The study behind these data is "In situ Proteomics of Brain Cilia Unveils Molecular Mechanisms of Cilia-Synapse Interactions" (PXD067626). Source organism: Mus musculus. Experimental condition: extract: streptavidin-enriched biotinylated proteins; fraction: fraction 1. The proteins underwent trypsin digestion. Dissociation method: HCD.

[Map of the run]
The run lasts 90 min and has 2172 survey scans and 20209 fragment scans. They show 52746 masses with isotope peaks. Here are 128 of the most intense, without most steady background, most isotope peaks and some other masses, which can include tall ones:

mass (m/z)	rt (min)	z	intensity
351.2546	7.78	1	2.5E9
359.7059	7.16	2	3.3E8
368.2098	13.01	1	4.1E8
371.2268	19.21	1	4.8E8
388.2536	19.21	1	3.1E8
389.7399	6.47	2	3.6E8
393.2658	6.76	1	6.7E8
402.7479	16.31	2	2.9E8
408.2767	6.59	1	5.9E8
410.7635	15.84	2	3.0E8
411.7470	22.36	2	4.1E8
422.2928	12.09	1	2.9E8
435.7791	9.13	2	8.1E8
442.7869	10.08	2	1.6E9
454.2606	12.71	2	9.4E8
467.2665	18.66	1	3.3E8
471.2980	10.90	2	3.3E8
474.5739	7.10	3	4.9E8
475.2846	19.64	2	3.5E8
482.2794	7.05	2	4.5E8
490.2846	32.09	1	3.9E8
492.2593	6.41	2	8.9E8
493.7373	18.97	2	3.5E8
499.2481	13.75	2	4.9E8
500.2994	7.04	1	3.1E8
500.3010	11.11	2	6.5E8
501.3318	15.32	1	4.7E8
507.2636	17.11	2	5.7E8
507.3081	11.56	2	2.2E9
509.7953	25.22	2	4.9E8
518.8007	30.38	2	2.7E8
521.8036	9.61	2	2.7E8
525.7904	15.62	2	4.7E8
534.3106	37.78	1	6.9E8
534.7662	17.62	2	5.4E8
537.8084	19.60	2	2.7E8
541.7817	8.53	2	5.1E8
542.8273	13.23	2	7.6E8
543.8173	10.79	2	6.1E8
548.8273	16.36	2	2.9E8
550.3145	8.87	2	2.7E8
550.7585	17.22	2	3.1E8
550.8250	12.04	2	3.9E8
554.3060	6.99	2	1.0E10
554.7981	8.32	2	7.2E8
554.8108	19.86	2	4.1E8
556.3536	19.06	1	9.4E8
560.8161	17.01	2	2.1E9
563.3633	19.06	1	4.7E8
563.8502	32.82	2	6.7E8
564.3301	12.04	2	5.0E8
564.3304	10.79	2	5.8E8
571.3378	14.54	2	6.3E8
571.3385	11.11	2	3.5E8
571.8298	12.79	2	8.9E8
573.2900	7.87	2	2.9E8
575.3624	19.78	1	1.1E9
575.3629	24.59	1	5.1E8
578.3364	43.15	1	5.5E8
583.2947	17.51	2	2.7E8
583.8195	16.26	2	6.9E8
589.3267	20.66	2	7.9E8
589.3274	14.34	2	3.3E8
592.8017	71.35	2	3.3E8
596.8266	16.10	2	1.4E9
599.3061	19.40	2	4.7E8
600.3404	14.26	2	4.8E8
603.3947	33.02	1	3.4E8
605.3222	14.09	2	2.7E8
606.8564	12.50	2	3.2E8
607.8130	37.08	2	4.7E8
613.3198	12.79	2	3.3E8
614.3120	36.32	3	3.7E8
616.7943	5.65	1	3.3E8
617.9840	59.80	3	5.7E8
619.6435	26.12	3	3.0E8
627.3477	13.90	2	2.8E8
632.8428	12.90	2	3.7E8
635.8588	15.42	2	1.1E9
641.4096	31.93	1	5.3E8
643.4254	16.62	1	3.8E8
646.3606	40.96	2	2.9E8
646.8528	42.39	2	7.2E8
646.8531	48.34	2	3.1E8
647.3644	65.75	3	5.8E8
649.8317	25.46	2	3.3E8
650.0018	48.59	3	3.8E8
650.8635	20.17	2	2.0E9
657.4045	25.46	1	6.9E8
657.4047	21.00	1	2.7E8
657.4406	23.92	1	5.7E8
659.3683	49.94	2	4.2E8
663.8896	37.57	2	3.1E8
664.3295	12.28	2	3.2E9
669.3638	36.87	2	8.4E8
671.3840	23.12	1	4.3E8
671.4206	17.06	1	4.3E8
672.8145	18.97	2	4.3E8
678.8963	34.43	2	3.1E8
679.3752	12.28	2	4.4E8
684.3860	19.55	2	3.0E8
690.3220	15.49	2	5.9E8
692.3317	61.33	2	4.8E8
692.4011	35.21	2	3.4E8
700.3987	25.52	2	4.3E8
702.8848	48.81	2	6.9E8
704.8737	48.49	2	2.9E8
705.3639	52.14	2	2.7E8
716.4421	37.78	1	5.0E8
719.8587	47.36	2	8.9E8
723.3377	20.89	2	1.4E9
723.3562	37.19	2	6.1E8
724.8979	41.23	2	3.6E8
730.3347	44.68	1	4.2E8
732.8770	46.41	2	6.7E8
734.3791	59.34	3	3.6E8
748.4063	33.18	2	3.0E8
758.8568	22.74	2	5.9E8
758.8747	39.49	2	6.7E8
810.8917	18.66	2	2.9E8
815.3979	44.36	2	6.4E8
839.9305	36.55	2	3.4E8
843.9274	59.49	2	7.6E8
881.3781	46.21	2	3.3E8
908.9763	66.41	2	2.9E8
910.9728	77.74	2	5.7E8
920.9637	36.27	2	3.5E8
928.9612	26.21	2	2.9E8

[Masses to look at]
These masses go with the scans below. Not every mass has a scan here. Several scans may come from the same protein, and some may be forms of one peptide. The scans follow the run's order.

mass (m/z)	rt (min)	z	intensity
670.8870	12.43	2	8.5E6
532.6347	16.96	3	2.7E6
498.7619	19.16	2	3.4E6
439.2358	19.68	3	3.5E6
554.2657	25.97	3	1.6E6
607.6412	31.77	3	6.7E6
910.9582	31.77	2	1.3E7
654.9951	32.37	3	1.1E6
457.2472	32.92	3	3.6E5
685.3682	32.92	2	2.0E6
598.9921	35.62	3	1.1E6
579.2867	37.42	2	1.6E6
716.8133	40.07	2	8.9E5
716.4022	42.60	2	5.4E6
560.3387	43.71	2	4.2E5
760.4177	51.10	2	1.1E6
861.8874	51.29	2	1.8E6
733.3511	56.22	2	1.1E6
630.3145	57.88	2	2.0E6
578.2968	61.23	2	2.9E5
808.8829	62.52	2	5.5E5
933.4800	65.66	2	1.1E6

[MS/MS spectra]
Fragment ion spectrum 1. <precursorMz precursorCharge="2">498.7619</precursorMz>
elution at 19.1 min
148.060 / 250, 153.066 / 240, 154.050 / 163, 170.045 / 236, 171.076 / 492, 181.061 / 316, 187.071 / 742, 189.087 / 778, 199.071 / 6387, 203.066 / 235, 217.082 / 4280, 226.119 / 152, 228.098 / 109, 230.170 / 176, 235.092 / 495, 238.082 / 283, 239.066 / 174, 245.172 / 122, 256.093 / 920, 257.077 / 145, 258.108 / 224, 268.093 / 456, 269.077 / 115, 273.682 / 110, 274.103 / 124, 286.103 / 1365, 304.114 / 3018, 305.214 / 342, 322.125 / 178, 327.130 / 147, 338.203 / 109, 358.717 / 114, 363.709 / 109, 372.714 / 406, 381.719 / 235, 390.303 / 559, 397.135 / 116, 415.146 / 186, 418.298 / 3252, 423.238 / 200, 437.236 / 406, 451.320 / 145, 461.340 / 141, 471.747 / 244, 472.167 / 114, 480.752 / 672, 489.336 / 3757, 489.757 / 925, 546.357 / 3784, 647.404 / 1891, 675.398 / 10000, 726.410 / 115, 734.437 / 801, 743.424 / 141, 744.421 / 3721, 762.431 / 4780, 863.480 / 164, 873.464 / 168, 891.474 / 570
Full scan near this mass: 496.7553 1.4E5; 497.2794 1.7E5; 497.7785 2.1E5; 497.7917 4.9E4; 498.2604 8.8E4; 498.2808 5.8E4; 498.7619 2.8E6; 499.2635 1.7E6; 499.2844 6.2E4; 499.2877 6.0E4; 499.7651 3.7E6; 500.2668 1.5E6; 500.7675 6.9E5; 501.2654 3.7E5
Peaks accounted for: {"675.40": "b4+", "762.43": "b5+", "217.08": "y2-H2O+", "546.36": "b3+", "489.34": "b2+", "744.42": "b5-H2O+", "418.30": "b1+", "304.11": "y3-H2O+", "647.40": "a4+", "489.76": "precursor-H2O++", "256.09": "int GES-H2O", "734.44": "a5+", "187.07": "int GE", "891.47": "b6+", "390.30": "a1+", "235.09": "y2+", "305.21": "tag ion", "258.11": "int AGE", "322.13": "y3+", "873.46": "b6-H2O+", "863.48": "a6+", "461.34": "a2+", "274.10": "int GES"}
Peptide call: (+304.21)-LAGESES, probability 98%
From: Transitional endoplasmic reticulum ATPase (Vcp, Q01853) (or a close relative)

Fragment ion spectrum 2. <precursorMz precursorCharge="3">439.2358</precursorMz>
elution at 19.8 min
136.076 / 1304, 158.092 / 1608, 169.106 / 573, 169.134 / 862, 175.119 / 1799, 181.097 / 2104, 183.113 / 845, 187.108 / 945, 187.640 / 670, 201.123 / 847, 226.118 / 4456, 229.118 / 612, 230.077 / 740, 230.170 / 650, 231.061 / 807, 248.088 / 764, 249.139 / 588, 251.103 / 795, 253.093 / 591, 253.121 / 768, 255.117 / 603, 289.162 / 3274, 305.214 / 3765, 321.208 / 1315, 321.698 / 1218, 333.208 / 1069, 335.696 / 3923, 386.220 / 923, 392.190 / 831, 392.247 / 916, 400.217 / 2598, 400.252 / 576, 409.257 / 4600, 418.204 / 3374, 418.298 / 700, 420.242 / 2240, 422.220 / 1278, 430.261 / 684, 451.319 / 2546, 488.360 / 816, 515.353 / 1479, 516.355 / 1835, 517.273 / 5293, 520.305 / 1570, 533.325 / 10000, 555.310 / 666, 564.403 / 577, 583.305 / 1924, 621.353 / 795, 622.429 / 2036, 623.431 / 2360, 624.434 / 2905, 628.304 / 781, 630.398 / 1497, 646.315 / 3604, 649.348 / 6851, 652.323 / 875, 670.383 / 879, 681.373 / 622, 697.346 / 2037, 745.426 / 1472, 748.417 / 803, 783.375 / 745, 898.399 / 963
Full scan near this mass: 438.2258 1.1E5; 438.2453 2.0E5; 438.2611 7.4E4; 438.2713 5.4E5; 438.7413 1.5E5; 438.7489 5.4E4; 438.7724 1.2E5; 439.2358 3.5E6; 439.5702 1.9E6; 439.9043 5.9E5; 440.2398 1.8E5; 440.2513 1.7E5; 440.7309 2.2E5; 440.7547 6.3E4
Peaks accounted for: {"533.33": "b2+", "517.27": "y5+", "335.70": "b3++", "305.21": "tag ion", "646.32": "y6+", "418.20": "y4+", "289.16": "y3+", "400.22": "b4++", "175.12": "y1+", "158.09": "y1-NH3+", "898.40": "y8+", "670.38": "b3+", "392.19": "y7++", "628.30": "y6-H2O+", "783.38": "y7+", "418.30": "b1+"}
Peptide call: (+304.21)-LDHEVEGGR, probability 99%
From: Dedicator of cytokinesis protein 1 (Dock1, Q8BUR4) (or a close relative)

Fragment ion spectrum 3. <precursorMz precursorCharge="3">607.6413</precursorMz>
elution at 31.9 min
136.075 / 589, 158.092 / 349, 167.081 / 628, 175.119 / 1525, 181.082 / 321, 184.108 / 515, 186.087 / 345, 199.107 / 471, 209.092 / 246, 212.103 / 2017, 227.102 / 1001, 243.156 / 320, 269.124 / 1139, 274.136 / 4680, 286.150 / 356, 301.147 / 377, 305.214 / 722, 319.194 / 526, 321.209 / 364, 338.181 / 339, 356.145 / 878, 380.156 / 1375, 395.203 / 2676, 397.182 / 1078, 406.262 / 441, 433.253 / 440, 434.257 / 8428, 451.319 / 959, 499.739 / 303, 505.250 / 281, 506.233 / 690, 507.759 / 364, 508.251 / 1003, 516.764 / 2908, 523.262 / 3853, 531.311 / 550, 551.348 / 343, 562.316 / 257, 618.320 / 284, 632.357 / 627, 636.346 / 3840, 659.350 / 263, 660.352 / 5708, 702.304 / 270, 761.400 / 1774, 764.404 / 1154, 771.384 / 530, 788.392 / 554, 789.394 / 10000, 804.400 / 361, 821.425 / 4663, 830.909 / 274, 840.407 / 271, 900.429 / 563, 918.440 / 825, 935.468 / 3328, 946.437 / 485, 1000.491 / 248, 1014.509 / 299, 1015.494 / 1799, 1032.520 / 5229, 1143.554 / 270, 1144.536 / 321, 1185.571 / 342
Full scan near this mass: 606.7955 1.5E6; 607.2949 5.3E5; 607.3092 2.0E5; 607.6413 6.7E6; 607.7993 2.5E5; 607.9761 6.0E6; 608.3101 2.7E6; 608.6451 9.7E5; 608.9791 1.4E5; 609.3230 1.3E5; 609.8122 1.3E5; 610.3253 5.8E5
Peaks accounted for: {"789.39": "b4+", "434.26": "b1+", "660.35": "b3+", "1032.52": "y9+", "821.43": "y7+", "523.26": "y4+", "636.35": "y5+", "935.47": "y8+", "516.76": "y9++", "395.20": "y3+", "212.10": "int PN", "1015.49": "y9-NH3+", "761.40": "a4+", "175.12": "y1+", "764.40": "y6+", "269.12": "int PNG", "397.18": "int PNGQ", "508.25": "y9-NH3++", "227.10": "int PE", "356.15": "int PEE", "918.44": "y8-NH3+", "305.21": "tag ion", "506.23": "y4-NH3+", "632.36": "a3+", "136.08": "immonium Y", "531.31": "b2+", "771.38": "b4-H2O+", "184.11": "int PN-CO", "199.11": "int PE-CO", "406.26": "a1+", "804.40": "y7-NH3+", "158.09": "y1-NH3+", "186.09": "int GQ", "1185.57": "b8+", "338.18": "y2+", "1144.54": "y10-NH3+", "505.25": "y4-H2O+", "1143.55": "y10-H2O+", "1000.49": "b6+", "209.09": "int PE-H2O"}
Peptide call: (+304.21)-EPEEPNGQIQGYR, probability 99%
From: Receptor-type tyrosine-protein phosphatase delta (Ptprd, Q64487)

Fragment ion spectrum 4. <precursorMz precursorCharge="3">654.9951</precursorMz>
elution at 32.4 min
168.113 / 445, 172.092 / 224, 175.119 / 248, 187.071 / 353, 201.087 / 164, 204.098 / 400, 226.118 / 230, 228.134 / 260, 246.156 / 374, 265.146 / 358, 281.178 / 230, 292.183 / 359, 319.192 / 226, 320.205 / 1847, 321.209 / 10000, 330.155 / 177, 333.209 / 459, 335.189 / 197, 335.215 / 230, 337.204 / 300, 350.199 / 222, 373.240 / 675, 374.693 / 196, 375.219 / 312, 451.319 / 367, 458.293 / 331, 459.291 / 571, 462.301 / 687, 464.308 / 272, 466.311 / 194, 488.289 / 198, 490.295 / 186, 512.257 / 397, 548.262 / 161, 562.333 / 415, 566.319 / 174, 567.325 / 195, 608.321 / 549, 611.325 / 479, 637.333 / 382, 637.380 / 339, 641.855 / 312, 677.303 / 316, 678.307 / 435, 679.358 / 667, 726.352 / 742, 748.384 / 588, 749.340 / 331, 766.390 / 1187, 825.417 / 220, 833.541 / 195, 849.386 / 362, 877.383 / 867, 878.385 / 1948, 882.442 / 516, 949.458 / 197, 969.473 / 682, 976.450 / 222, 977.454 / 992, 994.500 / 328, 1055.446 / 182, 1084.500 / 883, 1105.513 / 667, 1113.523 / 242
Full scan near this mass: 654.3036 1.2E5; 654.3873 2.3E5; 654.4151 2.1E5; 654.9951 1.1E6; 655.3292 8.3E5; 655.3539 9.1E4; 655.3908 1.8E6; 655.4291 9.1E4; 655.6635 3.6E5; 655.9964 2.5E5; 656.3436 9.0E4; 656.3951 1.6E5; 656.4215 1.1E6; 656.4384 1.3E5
Peaks accounted for: {"766.39": "b5+", "1084.50": "y10+", "726.35": "y6+", "969.47": "y9+", "679.36": "b4+", "748.38": "b5-H2O+", "608.32": "b3+", "882.44": "y8+", "611.33": "y5+", "512.26": "y4+", "246.16": "y2+", "994.50": "b7+", "175.12": "y1+", "825.42": "y7+"}
Peptide call: (+304.21)-STDASLDSGVDVHEAR, probability 99%
From: Protein FAM171A2 (Fam171a2, A2A699)

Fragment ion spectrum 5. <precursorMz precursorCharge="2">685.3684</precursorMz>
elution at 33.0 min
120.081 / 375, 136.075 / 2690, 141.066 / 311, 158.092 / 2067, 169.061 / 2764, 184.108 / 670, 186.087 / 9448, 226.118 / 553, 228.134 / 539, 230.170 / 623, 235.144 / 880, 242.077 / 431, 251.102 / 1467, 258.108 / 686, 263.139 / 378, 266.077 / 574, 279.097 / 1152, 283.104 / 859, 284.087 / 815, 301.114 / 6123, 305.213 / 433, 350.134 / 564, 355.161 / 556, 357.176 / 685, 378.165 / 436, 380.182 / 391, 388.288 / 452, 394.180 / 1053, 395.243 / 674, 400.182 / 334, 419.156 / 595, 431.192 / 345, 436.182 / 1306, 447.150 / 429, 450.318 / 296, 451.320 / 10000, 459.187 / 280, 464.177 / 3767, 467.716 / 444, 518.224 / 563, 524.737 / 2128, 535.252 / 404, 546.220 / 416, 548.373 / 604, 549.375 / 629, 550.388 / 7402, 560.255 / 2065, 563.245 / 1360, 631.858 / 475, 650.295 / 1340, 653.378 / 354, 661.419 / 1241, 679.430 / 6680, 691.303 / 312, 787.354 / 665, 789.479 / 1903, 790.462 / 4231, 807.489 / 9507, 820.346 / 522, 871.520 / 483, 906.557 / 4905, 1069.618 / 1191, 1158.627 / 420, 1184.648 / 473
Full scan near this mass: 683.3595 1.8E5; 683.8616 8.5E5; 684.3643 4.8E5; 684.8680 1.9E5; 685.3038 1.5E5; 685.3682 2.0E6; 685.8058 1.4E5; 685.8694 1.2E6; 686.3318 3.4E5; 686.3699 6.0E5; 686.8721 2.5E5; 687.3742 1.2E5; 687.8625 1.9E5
Peaks accounted for: {"451.32": "y1+", "807.49": "y4+", "186.09": "b2+", "550.39": "y2+", "679.43": "y3+", "301.11": "b3+", "906.56": "y5+", "790.46": "y4-NH3+", "464.18": "b4+", "169.06": "b2-NH3+", "136.08": "immonium Y", "158.09": "a2+", "789.48": "y4-H2O+", "251.10": "int DY-CO", "563.25": "b5+", "436.18": "a4+", "661.42": "y3-H2O+", "1069.62": "y6+", "279.10": "int DY", "235.14": "int YV-CO", "283.10": "b3-H2O+", "284.09": "b3-NH3+", "258.11": "int QE", "357.18": "int VQE", "395.24": "y4-H2O++", "350.13": "int ADY", "228.13": "int VQ", "820.35": "b7+", "1184.65": "y7+", "378.17": "int DYV", "305.21": "tag ion", "447.15": "b4-NH3+", "546.22": "b5-NH3+", "535.25": "a5+", "263.14": "int YV", "691.30": "b6+"}
Peptide call: NADYVQEVK(+304.21), probability 99%
From: Synaptic vesicle membrane protein VAT-1 homolog-like (Vat1l, Q80TB8)

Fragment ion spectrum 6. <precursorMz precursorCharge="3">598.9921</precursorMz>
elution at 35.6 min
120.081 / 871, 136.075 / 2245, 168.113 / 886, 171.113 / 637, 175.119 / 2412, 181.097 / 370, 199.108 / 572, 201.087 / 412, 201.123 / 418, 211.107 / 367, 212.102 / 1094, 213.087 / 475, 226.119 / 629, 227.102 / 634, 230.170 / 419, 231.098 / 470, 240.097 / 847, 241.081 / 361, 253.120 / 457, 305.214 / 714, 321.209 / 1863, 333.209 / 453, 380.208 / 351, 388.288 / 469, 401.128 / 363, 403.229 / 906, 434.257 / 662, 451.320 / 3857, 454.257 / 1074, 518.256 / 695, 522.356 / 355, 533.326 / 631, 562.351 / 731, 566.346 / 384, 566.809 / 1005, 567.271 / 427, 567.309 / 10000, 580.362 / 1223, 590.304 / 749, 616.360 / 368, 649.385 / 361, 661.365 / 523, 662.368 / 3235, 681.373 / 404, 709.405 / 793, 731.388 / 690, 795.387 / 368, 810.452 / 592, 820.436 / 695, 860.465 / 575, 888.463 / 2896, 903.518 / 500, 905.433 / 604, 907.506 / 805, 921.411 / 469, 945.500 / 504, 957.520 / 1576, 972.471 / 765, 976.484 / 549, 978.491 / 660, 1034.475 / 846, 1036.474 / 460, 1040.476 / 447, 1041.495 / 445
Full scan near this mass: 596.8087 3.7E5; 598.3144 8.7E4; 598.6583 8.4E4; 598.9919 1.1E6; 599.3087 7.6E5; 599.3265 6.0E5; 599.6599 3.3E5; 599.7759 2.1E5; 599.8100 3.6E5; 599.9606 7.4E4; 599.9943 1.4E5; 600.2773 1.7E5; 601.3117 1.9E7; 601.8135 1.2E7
Peaks accounted for: {"567.31": "y7++", "451.32": "y1+", "662.37": "b3+", "888.46": "b5+", "580.36": "y2+", "454.26": "y5++", "907.51": "y5+", "709.41": "y3+", "562.35": "y2-H2O+", "305.21": "tag ion", "434.26": "b1+", "171.11": "int PT-CO", "227.10": "int EP", "533.33": "b2+", "810.45": "y4+", "860.47": "a5+", "199.11": "int PT", "213.09": "int TE-H2O", "231.10": "int TE", "181.10": "int PT-H2O"}
Peptide call: (+304.21)-EVEPEPTEEK(+304.21), probability 99%
From: Eukaryotic translation initiation factor 2 subunit 2 (Eif2s2, Q99L45)

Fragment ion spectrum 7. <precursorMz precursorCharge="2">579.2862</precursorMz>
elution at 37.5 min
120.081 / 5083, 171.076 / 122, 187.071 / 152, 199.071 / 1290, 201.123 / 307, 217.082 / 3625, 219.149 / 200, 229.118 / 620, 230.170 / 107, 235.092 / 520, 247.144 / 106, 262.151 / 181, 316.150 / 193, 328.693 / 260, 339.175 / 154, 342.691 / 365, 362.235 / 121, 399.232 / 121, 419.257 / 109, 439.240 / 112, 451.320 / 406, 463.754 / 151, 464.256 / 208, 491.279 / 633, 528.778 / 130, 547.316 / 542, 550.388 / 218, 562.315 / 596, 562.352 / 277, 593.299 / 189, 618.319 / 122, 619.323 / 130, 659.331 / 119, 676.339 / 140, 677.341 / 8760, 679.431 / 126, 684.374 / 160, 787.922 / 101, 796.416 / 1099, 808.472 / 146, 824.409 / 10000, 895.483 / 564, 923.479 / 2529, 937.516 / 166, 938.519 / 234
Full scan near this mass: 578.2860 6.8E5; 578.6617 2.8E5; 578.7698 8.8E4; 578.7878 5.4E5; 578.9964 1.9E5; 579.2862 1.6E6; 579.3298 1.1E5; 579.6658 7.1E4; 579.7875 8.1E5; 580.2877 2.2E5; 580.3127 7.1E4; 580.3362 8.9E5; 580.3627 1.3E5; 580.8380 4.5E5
Peaks accounted for: {"824.41": "b5+", "677.34": "b4+", "120.08": "immonium F", "217.08": "y2-H2O+", "923.48": "b6+", "796.42": "a5+", "491.28": "b2+", "229.12": "int VE", "562.32": "b3+", "895.48": "a6+", "235.09": "y2+", "201.12": "int VE-CO", "219.15": "int FV-CO", "316.15": "y3-H2O+", "187.07": "int AD", "362.24": "b1+", "659.33": "b4-H2O+", "247.14": "int FV"}
Peptide call: (+304.21)-GEADFVES, probability 99%
From: Dedicator of cytokinesis protein 1 (Dock1, Q8BUR4)

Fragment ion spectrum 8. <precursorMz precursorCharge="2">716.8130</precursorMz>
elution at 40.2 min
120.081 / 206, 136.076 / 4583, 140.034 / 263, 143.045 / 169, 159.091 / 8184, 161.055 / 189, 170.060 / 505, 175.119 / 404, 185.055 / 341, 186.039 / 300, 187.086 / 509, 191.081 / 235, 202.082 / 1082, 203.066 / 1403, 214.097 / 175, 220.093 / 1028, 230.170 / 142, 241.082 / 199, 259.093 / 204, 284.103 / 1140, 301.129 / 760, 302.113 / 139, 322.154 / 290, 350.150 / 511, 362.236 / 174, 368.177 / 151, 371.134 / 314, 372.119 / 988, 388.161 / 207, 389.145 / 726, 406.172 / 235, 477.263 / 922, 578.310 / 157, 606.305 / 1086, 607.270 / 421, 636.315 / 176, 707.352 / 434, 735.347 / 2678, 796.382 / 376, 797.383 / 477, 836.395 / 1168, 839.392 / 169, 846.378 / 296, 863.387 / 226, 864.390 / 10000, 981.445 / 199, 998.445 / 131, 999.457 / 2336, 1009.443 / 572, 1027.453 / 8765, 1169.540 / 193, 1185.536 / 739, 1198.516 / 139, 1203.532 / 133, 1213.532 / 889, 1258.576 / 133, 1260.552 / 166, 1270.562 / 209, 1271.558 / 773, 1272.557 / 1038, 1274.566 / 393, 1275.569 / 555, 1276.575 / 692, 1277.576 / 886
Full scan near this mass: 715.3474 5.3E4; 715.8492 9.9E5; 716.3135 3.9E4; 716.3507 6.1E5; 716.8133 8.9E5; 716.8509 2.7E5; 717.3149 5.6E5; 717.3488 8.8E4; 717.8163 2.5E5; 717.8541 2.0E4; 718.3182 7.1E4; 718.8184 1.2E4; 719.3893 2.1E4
Peaks accounted for: {"864.39": "b5+", "1027.45": "b6+", "159.09": "immonium W", "136.08": "immonium Y", "735.35": "b4+", "999.46": "a6+", "203.07": "y2-NH3+", "836.40": "a5+", "606.31": "b3+", "202.08": "y2-H2O+", "220.09": "y2+", "477.26": "b2+", "1213.53": "b7+", "301.13": "int WN", "1185.54": "a7+", "389.15": "y3-NH3+", "1009.44": "b6-H2O+", "350.15": "int YW", "707.35": "a4+", "846.38": "b5-H2O+", "322.15": "int YW-CO", "406.17": "y3+", "388.16": "y3-H2O+", "259.09": "int EE", "241.08": "int EE-H2O", "362.24": "b1+", "578.31": "a3+"}
Peptide call: (+304.21)-GDEEEYWNS, probability 99%
From: Spermatogenesis-defective protein 39 homolog (Vipas39, Q8BGQ1)

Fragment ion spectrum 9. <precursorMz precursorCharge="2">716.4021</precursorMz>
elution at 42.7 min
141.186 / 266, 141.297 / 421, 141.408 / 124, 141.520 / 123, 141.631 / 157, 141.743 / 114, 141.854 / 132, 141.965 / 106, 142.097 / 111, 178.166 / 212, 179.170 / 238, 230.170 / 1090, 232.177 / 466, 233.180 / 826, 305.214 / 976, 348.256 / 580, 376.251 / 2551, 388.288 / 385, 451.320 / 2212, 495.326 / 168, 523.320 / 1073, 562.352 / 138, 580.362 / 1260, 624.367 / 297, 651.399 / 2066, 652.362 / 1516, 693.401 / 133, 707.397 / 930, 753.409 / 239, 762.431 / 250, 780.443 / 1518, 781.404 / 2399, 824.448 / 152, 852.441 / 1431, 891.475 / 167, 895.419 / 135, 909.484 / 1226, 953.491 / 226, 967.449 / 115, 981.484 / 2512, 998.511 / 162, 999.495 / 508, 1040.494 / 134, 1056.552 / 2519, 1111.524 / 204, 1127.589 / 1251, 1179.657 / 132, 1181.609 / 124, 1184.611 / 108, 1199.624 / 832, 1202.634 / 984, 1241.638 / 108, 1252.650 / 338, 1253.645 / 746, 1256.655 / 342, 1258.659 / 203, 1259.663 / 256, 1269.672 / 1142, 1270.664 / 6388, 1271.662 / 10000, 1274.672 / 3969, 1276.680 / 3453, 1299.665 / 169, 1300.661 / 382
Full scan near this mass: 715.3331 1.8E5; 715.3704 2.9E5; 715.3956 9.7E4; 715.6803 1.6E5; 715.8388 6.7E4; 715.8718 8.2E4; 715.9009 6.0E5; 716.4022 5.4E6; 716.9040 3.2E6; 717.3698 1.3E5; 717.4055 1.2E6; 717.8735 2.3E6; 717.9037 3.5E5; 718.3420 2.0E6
Peaks accounted for: {"376.25": "b1+", "1056.55": "y6+", "981.48": "b6+", "781.40": "b4+", "451.32": "y1+", "651.40": "y3+", "780.44": "y4+", "652.36": "b3+", "852.44": "b5+", "580.36": "y2+", "909.48": "y5+", "523.32": "b2+", "305.21": "tag ion", "707.40": "precursor-H2O++", "348.26": "a1+", "624.37": "a3+", "762.43": "y4-H2O+", "753.41": "a4+", "953.49": "a6+", "495.33": "a2+", "891.48": "y5-H2O+", "824.45": "a5+", "562.35": "y2-H2O+"}
Peptide call: (+304.21)-AFEEAEK(+304.21), probability 99%
From: Transitional endoplasmic reticulum ATPase (Vcp, Q01853)

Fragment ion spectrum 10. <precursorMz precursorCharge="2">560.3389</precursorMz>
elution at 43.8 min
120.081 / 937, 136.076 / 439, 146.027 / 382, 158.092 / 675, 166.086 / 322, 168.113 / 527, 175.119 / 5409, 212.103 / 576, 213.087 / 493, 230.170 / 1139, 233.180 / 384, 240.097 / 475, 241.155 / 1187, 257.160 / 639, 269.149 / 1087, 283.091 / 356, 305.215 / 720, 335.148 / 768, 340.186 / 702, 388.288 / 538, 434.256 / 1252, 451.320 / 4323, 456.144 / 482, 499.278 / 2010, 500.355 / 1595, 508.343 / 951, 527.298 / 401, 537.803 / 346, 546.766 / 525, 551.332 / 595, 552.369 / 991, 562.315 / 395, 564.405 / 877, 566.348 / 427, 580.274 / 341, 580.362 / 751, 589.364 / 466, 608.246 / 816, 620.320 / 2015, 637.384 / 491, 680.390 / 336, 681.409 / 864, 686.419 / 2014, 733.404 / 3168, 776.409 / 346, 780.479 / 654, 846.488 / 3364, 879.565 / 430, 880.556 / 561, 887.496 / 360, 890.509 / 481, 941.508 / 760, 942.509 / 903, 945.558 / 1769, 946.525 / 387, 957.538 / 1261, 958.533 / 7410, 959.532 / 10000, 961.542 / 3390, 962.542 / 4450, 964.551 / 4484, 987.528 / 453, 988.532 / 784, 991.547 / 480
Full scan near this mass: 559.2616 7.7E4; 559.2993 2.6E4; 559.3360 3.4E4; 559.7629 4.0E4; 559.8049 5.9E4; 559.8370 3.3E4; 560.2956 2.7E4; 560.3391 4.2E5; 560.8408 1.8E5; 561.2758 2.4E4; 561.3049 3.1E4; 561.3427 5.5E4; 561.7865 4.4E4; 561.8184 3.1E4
Peaks accounted for: {"175.12": "y1+", "846.49": "b5+", "733.40": "b4+", "620.32": "b3+", "686.42": "y6+", "945.56": "b6+", "500.36": "y4+", "434.26": "b1+", "305.22": "tag ion", "158.09": "y1-NH3+", "257.16": "y2-NH3+", "551.33": "precursor-H2O++"}
Peptide call: (+304.21)-EGELLVR, probability 90%
From: Ryanodine receptor 1 (Ryr1, E9PZQ0) (or a close relative)

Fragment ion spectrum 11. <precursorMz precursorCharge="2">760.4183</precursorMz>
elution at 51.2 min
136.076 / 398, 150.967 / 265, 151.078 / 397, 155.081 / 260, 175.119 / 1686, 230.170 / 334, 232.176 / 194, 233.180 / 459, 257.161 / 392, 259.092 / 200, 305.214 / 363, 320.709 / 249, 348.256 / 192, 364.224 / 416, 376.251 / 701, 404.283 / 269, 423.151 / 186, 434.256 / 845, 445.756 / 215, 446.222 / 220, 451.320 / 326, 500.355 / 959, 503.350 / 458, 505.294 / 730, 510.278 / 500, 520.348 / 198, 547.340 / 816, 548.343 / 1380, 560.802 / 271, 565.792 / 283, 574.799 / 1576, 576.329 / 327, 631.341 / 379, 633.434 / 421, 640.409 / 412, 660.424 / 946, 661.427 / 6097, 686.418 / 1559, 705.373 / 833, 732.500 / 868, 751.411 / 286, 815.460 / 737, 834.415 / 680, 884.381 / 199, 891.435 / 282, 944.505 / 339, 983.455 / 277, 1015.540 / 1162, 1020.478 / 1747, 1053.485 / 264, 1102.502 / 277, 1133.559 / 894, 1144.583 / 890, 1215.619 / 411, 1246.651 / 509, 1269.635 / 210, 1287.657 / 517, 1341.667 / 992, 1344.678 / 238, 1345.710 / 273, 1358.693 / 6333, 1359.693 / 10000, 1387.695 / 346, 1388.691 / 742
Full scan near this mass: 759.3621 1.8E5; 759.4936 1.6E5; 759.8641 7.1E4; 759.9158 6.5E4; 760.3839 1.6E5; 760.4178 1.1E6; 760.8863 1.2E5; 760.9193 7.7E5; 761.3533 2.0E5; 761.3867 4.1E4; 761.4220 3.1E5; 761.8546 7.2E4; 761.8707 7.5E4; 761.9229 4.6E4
Compared with scan 10, the neutral mass is about 400.16 Da heavier. Shared peaks include that scan's y1+, y4+ and y6+. Shifted by that mass: that scan's b1+ to 834.42 (b5+ here), b3+ to 1020.48 (b7+ here), b4+ to 1133.56 (b8+ here), b5+ to 1246.65 (b9+ here), b6+ to 1345.71 (b10+ here).
Peaks accounted for: {"1020.48": "b7+", "175.12": "y1+", "686.42": "y6+", "1015.54": "y9+", "500.36": "y4+", "1133.56": "b8+", "1144.58": "y10+", "705.37": "b4+", "815.46": "y7+", "505.29": "b2+", "376.25": "b1+", "834.42": "b5+", "1246.65": "b9+", "257.16": "y2-NH3+", "305.21": "tag ion", "944.51": "y8+", "576.33": "b3+", "751.41": "precursor-H2O++", "891.44": "b6+", "1345.71": "b10+", "348.26": "a1+"}
Peptide call: (+304.21)-AEAEEGELLVR, probability 99%
From: Ryanodine receptor 1 (Ryr1, E9PZQ0)

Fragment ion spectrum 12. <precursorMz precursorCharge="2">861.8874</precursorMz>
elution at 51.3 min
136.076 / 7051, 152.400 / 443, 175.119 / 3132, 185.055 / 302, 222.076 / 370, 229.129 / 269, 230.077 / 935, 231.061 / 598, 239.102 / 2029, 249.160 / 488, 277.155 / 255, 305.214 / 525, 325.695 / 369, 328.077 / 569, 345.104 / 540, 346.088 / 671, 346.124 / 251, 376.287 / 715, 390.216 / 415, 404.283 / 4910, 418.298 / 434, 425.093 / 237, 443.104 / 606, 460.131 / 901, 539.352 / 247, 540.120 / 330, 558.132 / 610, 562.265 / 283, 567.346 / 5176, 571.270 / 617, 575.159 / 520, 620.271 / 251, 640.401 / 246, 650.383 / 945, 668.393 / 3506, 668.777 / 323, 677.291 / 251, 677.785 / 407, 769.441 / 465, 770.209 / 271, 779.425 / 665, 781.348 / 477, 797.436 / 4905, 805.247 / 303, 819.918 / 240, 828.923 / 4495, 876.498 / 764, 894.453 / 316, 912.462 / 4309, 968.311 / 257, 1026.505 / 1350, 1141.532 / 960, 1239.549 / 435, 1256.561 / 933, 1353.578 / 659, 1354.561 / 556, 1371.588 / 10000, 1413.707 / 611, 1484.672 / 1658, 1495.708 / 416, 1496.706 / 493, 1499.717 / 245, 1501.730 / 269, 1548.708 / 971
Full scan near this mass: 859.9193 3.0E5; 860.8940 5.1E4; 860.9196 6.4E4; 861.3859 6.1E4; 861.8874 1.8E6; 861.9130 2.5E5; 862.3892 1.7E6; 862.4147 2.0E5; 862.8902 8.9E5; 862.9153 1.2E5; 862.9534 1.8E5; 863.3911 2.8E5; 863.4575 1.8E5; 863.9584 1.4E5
Peaks accounted for: {"1371.59": "b9+", "136.08": "immonium Y", "567.35": "b2+", "404.28": "b1+", "797.44": "b4+", "912.46": "b5+", "668.39": "b3+", "239.10": "y2+", "1484.67": "b10+", "1026.51": "b6+", "1141.53": "b7+", "650.38": "b3-H2O+", "230.08": "int DN", "1256.56": "b8+", "460.13": "int DNDD", "376.29": "a1+", "346.09": "int DDD", "779.43": "b4-H2O+", "1353.58": "b9-H2O+", "231.06": "int DD", "1354.56": "b9-NH3+", "345.10": "int DND", "305.21": "tag ion", "249.16": "int LY-CO", "769.44": "a4+", "894.45": "b5-H2O+", "277.16": "int LY", "346.12": "int TED", "539.35": "a2+", "640.40": "a3+"}
Peptide call: (+304.21)-VYTEDNDDDLYG, probability 99%
From: Transitional endoplasmic reticulum ATPase (Vcp, Q01853)

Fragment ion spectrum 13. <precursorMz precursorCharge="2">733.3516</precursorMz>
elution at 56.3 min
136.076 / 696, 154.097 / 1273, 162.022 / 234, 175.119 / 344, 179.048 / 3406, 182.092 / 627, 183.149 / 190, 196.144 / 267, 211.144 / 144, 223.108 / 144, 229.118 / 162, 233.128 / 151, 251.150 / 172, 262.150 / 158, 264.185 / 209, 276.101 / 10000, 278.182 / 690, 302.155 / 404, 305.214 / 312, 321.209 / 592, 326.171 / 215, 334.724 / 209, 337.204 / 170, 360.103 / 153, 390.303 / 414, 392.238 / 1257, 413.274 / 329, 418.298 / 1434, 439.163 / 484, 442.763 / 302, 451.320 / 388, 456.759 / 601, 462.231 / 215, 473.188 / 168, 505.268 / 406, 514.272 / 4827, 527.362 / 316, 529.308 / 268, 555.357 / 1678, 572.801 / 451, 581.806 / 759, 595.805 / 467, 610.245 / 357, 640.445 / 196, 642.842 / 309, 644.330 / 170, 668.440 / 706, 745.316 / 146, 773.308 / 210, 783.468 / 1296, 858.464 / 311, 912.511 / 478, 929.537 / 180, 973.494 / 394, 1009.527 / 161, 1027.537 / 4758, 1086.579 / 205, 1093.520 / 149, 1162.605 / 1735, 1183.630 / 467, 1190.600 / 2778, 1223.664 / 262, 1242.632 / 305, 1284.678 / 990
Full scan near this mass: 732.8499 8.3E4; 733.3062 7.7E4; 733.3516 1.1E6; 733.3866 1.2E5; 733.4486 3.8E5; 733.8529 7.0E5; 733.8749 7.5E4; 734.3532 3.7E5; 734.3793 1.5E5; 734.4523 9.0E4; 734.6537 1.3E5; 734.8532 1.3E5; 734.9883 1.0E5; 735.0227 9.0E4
Peaks accounted for: {"276.10": "y2+", "514.27": "b6++", "1027.54": "b6+", "179.05": "y1+", "1190.60": "b7+", "1162.61": "a7+", "555.36": "b2+", "418.30": "b1+", "783.47": "b4+", "392.24": "b4++", "668.44": "b3+", "136.08": "immonium Y", "456.76": "b5++", "439.16": "y3+", "912.51": "b5+", "595.81": "b7++", "390.30": "a1+", "505.27": "b6-H2O++", "527.36": "a2+", "305.21": "tag ion", "640.45": "a3+", "251.15": "int HL", "644.33": "b8++", "473.19": "int LDED", "229.12": "int LD", "1009.53": "b6-H2O+", "360.10": "int DED"}
Peptide call: (+304.21)-LHLDEDYPC(+57.02), probability 99%
From: Protein NipSnap homolog 1 (Nipsnap1, O55125)

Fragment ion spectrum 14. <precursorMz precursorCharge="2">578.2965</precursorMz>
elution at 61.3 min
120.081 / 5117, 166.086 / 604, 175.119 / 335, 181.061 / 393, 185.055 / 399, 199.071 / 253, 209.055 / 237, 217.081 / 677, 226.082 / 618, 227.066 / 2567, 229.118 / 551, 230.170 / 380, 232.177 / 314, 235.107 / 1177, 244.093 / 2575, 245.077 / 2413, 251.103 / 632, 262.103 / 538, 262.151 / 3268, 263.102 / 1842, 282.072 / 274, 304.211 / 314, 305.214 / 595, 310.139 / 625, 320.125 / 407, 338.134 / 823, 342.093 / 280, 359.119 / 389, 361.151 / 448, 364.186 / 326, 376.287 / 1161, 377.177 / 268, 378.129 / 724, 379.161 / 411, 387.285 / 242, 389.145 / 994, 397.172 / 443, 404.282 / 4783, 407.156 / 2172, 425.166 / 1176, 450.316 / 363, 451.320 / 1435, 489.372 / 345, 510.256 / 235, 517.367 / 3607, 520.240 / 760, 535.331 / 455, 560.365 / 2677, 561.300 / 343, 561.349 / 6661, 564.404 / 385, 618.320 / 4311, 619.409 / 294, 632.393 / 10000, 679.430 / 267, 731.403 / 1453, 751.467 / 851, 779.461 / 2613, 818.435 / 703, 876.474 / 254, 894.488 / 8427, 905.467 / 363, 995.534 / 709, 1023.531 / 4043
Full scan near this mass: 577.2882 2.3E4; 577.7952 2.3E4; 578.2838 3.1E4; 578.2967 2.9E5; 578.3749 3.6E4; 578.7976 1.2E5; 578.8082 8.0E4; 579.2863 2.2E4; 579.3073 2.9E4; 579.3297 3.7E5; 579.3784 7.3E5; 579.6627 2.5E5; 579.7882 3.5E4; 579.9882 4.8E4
Peaks accounted for: {"632.39": "b3+", "894.49": "b5+", "120.08": "immonium F", "404.28": "b1+", "1023.53": "b6+", "517.37": "b2+", "779.46": "b4+", "244.09": "y2-H2O+", "245.08": "y2-NH3+", "263.10": "int DF", "235.11": "int DF-CO", "376.29": "a1+", "751.47": "a4+", "378.13": "int DFD", "995.53": "a6+", "305.21": "tag ion", "229.12": "int ID", "262.10": "y2+", "359.12": "y3-H2O+", "489.37": "a2+", "876.47": "b5-H2O+"}
Peptide call: (+304.21)-VIDFDEN, probability 98%
From: Reticulocalbin-2 (Rcn2, Q8BP92)

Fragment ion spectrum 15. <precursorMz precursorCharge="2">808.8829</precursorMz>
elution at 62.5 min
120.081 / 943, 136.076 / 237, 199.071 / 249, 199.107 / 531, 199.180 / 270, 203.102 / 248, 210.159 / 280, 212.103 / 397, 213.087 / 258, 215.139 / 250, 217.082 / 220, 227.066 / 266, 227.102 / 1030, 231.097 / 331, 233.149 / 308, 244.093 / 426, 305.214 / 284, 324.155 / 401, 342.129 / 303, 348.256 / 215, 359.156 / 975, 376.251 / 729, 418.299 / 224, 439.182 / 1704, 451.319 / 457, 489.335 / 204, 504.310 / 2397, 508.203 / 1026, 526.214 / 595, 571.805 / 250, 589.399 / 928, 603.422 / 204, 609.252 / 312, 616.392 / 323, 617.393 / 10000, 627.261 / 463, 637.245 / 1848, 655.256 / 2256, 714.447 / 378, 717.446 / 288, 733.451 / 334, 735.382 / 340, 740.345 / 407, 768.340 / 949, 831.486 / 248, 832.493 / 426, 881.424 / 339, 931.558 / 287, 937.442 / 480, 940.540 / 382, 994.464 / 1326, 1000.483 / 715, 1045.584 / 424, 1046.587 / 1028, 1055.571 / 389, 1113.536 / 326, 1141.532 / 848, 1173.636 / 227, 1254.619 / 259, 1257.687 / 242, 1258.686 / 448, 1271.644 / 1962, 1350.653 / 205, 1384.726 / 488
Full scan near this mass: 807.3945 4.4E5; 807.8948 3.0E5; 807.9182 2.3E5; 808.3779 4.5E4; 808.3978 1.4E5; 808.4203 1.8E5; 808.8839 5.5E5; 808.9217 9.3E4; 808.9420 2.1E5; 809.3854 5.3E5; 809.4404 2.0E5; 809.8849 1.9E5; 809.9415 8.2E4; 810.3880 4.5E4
Peaks accounted for: {"994.46": "b7+", "120.08": "immonium F", "1141.53": "b8+", "937.44": "b6+", "244.09": "y2-H2O+", "735.38": "b4+", "1113.54": "a8+", "305.21": "tag ion", "1254.62": "b9+", "418.30": "b1+"}
Peptide call: (+304.21)-IDSDSDGFLTEN, probability 75%
From: Reticulocalbin-2 (Rcn2, Q8BP92), if the peptide is right

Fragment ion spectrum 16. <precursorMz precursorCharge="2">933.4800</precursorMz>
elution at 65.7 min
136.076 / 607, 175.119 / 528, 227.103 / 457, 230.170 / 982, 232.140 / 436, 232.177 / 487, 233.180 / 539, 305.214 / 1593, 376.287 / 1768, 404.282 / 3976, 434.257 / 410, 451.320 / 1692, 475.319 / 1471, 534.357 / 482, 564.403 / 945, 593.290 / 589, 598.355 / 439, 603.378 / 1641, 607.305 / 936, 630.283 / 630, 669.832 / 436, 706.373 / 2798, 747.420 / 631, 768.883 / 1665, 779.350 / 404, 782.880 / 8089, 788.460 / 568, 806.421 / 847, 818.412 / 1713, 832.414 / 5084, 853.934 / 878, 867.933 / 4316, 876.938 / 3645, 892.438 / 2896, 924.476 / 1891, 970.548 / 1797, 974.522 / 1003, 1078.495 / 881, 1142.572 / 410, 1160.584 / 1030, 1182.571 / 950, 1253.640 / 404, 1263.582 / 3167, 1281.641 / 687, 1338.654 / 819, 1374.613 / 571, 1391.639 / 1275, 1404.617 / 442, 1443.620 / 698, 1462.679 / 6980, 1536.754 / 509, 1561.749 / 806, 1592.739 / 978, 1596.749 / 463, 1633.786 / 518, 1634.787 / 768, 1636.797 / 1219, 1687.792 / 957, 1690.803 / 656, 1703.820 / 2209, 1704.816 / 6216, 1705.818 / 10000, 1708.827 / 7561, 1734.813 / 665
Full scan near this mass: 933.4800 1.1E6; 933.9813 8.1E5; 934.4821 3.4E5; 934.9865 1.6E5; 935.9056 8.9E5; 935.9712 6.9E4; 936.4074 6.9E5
Peaks accounted for: {"1462.68": "y15+", "404.28": "b1+", "1263.58": "y13+", "892.44": "y9+", "706.37": "y7+", "924.48": "precursor-H2O++", "376.29": "a1+", "603.38": "b3+", "305.21": "tag ion", "475.32": "b2+", "1391.64": "y14+", "1160.58": "b9+", "974.52": "b7+", "607.31": "y6+", "1078.50": "y11+", "1374.61": "y14-NH3+", "788.46": "b5+", "1142.57": "b9-H2O+"}
Peptide call: (+304.21)-VAQGQGEGEVGPEVAL plus a sodium ion in place of a proton (+21.982 Da), site not determined, probability 40%
From: NADH dehydrogenase [ubiquinone] 1 beta subcomplex subunit 7 (Ndufb7, Q9CR61), if the peptide is right

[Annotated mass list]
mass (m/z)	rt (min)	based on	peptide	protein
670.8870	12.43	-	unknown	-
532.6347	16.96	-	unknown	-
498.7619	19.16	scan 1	(+304.21)-LAGESES	Vcp (or a close relative)
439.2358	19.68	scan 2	(+304.21)-LDHEVEGGR	Dock1 (or a close relative)
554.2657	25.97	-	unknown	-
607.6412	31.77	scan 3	(+304.21)-EPEEPNGQIQGYR	Ptprd
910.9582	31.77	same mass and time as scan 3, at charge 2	(+304.21)-EPEEPNGQIQGYR	Ptprd
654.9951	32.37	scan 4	(+304.21)-STDASLDSGVDVHEAR	Fam171a2
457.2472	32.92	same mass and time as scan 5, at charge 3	NADYVQEVK(+304.21)	Vat1l
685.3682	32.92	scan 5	NADYVQEVK(+304.21)	Vat1l
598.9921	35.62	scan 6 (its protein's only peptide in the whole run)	(+304.21)-EVEPEPTEEK(+304.21)	Eif2s2 (rests on one peptide)
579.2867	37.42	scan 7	(+304.21)-GEADFVES	Dock1
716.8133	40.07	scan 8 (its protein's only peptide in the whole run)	(+304.21)-GDEEEYWNS	Vipas39 (rests on one peptide)
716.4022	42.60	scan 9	(+304.21)-AFEEAEK(+304.21)	Vcp
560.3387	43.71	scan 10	(+304.21)-EGELLVR	Ryr1 (or a close relative)
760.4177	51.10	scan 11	(+304.21)-AEAEEGELLVR	Ryr1
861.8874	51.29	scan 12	(+304.21)-VYTEDNDDDLYG	Vcp
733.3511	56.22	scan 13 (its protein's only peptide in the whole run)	(+304.21)-LHLDEDYPC(+57.02)	Nipsnap1 (rests on one peptide)
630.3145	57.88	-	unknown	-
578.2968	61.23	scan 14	(+304.21)-VIDFDEN	Rcn2
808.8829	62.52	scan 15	(+304.21)-IDSDSDGFLTEN (uncertain)	Rcn2, if the peptide is right
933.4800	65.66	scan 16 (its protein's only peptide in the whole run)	(+304.21)-VAQGQGEGEVGPEVAL with a sodium ion in place of a proton (+21.982 Da); the site is not settled (only a guess)	Ndufb7, if the peptide is right (rests on one peptide)

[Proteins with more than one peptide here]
- Scans 1, 9 and 12: 3 peptides of Transitional endoplasmic reticulum ATPase (Vcp, Q01853). These scans cover residues 278-284, 289-295 and 795-806 of its 806 residues. 1 of the peptides could also come from a close relative.
- Scans 2 and 7: 2 peptides of Dedicator of cytokinesis protein 1 (Dock1, Q8BUR4). These scans cover residues 764-771 and 1132-1140 of its 1865 residues. 1 of the peptides could also come from a close relative.
- Scans 10 and 11: 2 peptides of Ryanodine receptor 1 (Ryr1, E9PZQ0). These scans cover residues 3386-3396 of its 5035 residues. 1 of the peptides could also come from a close relative.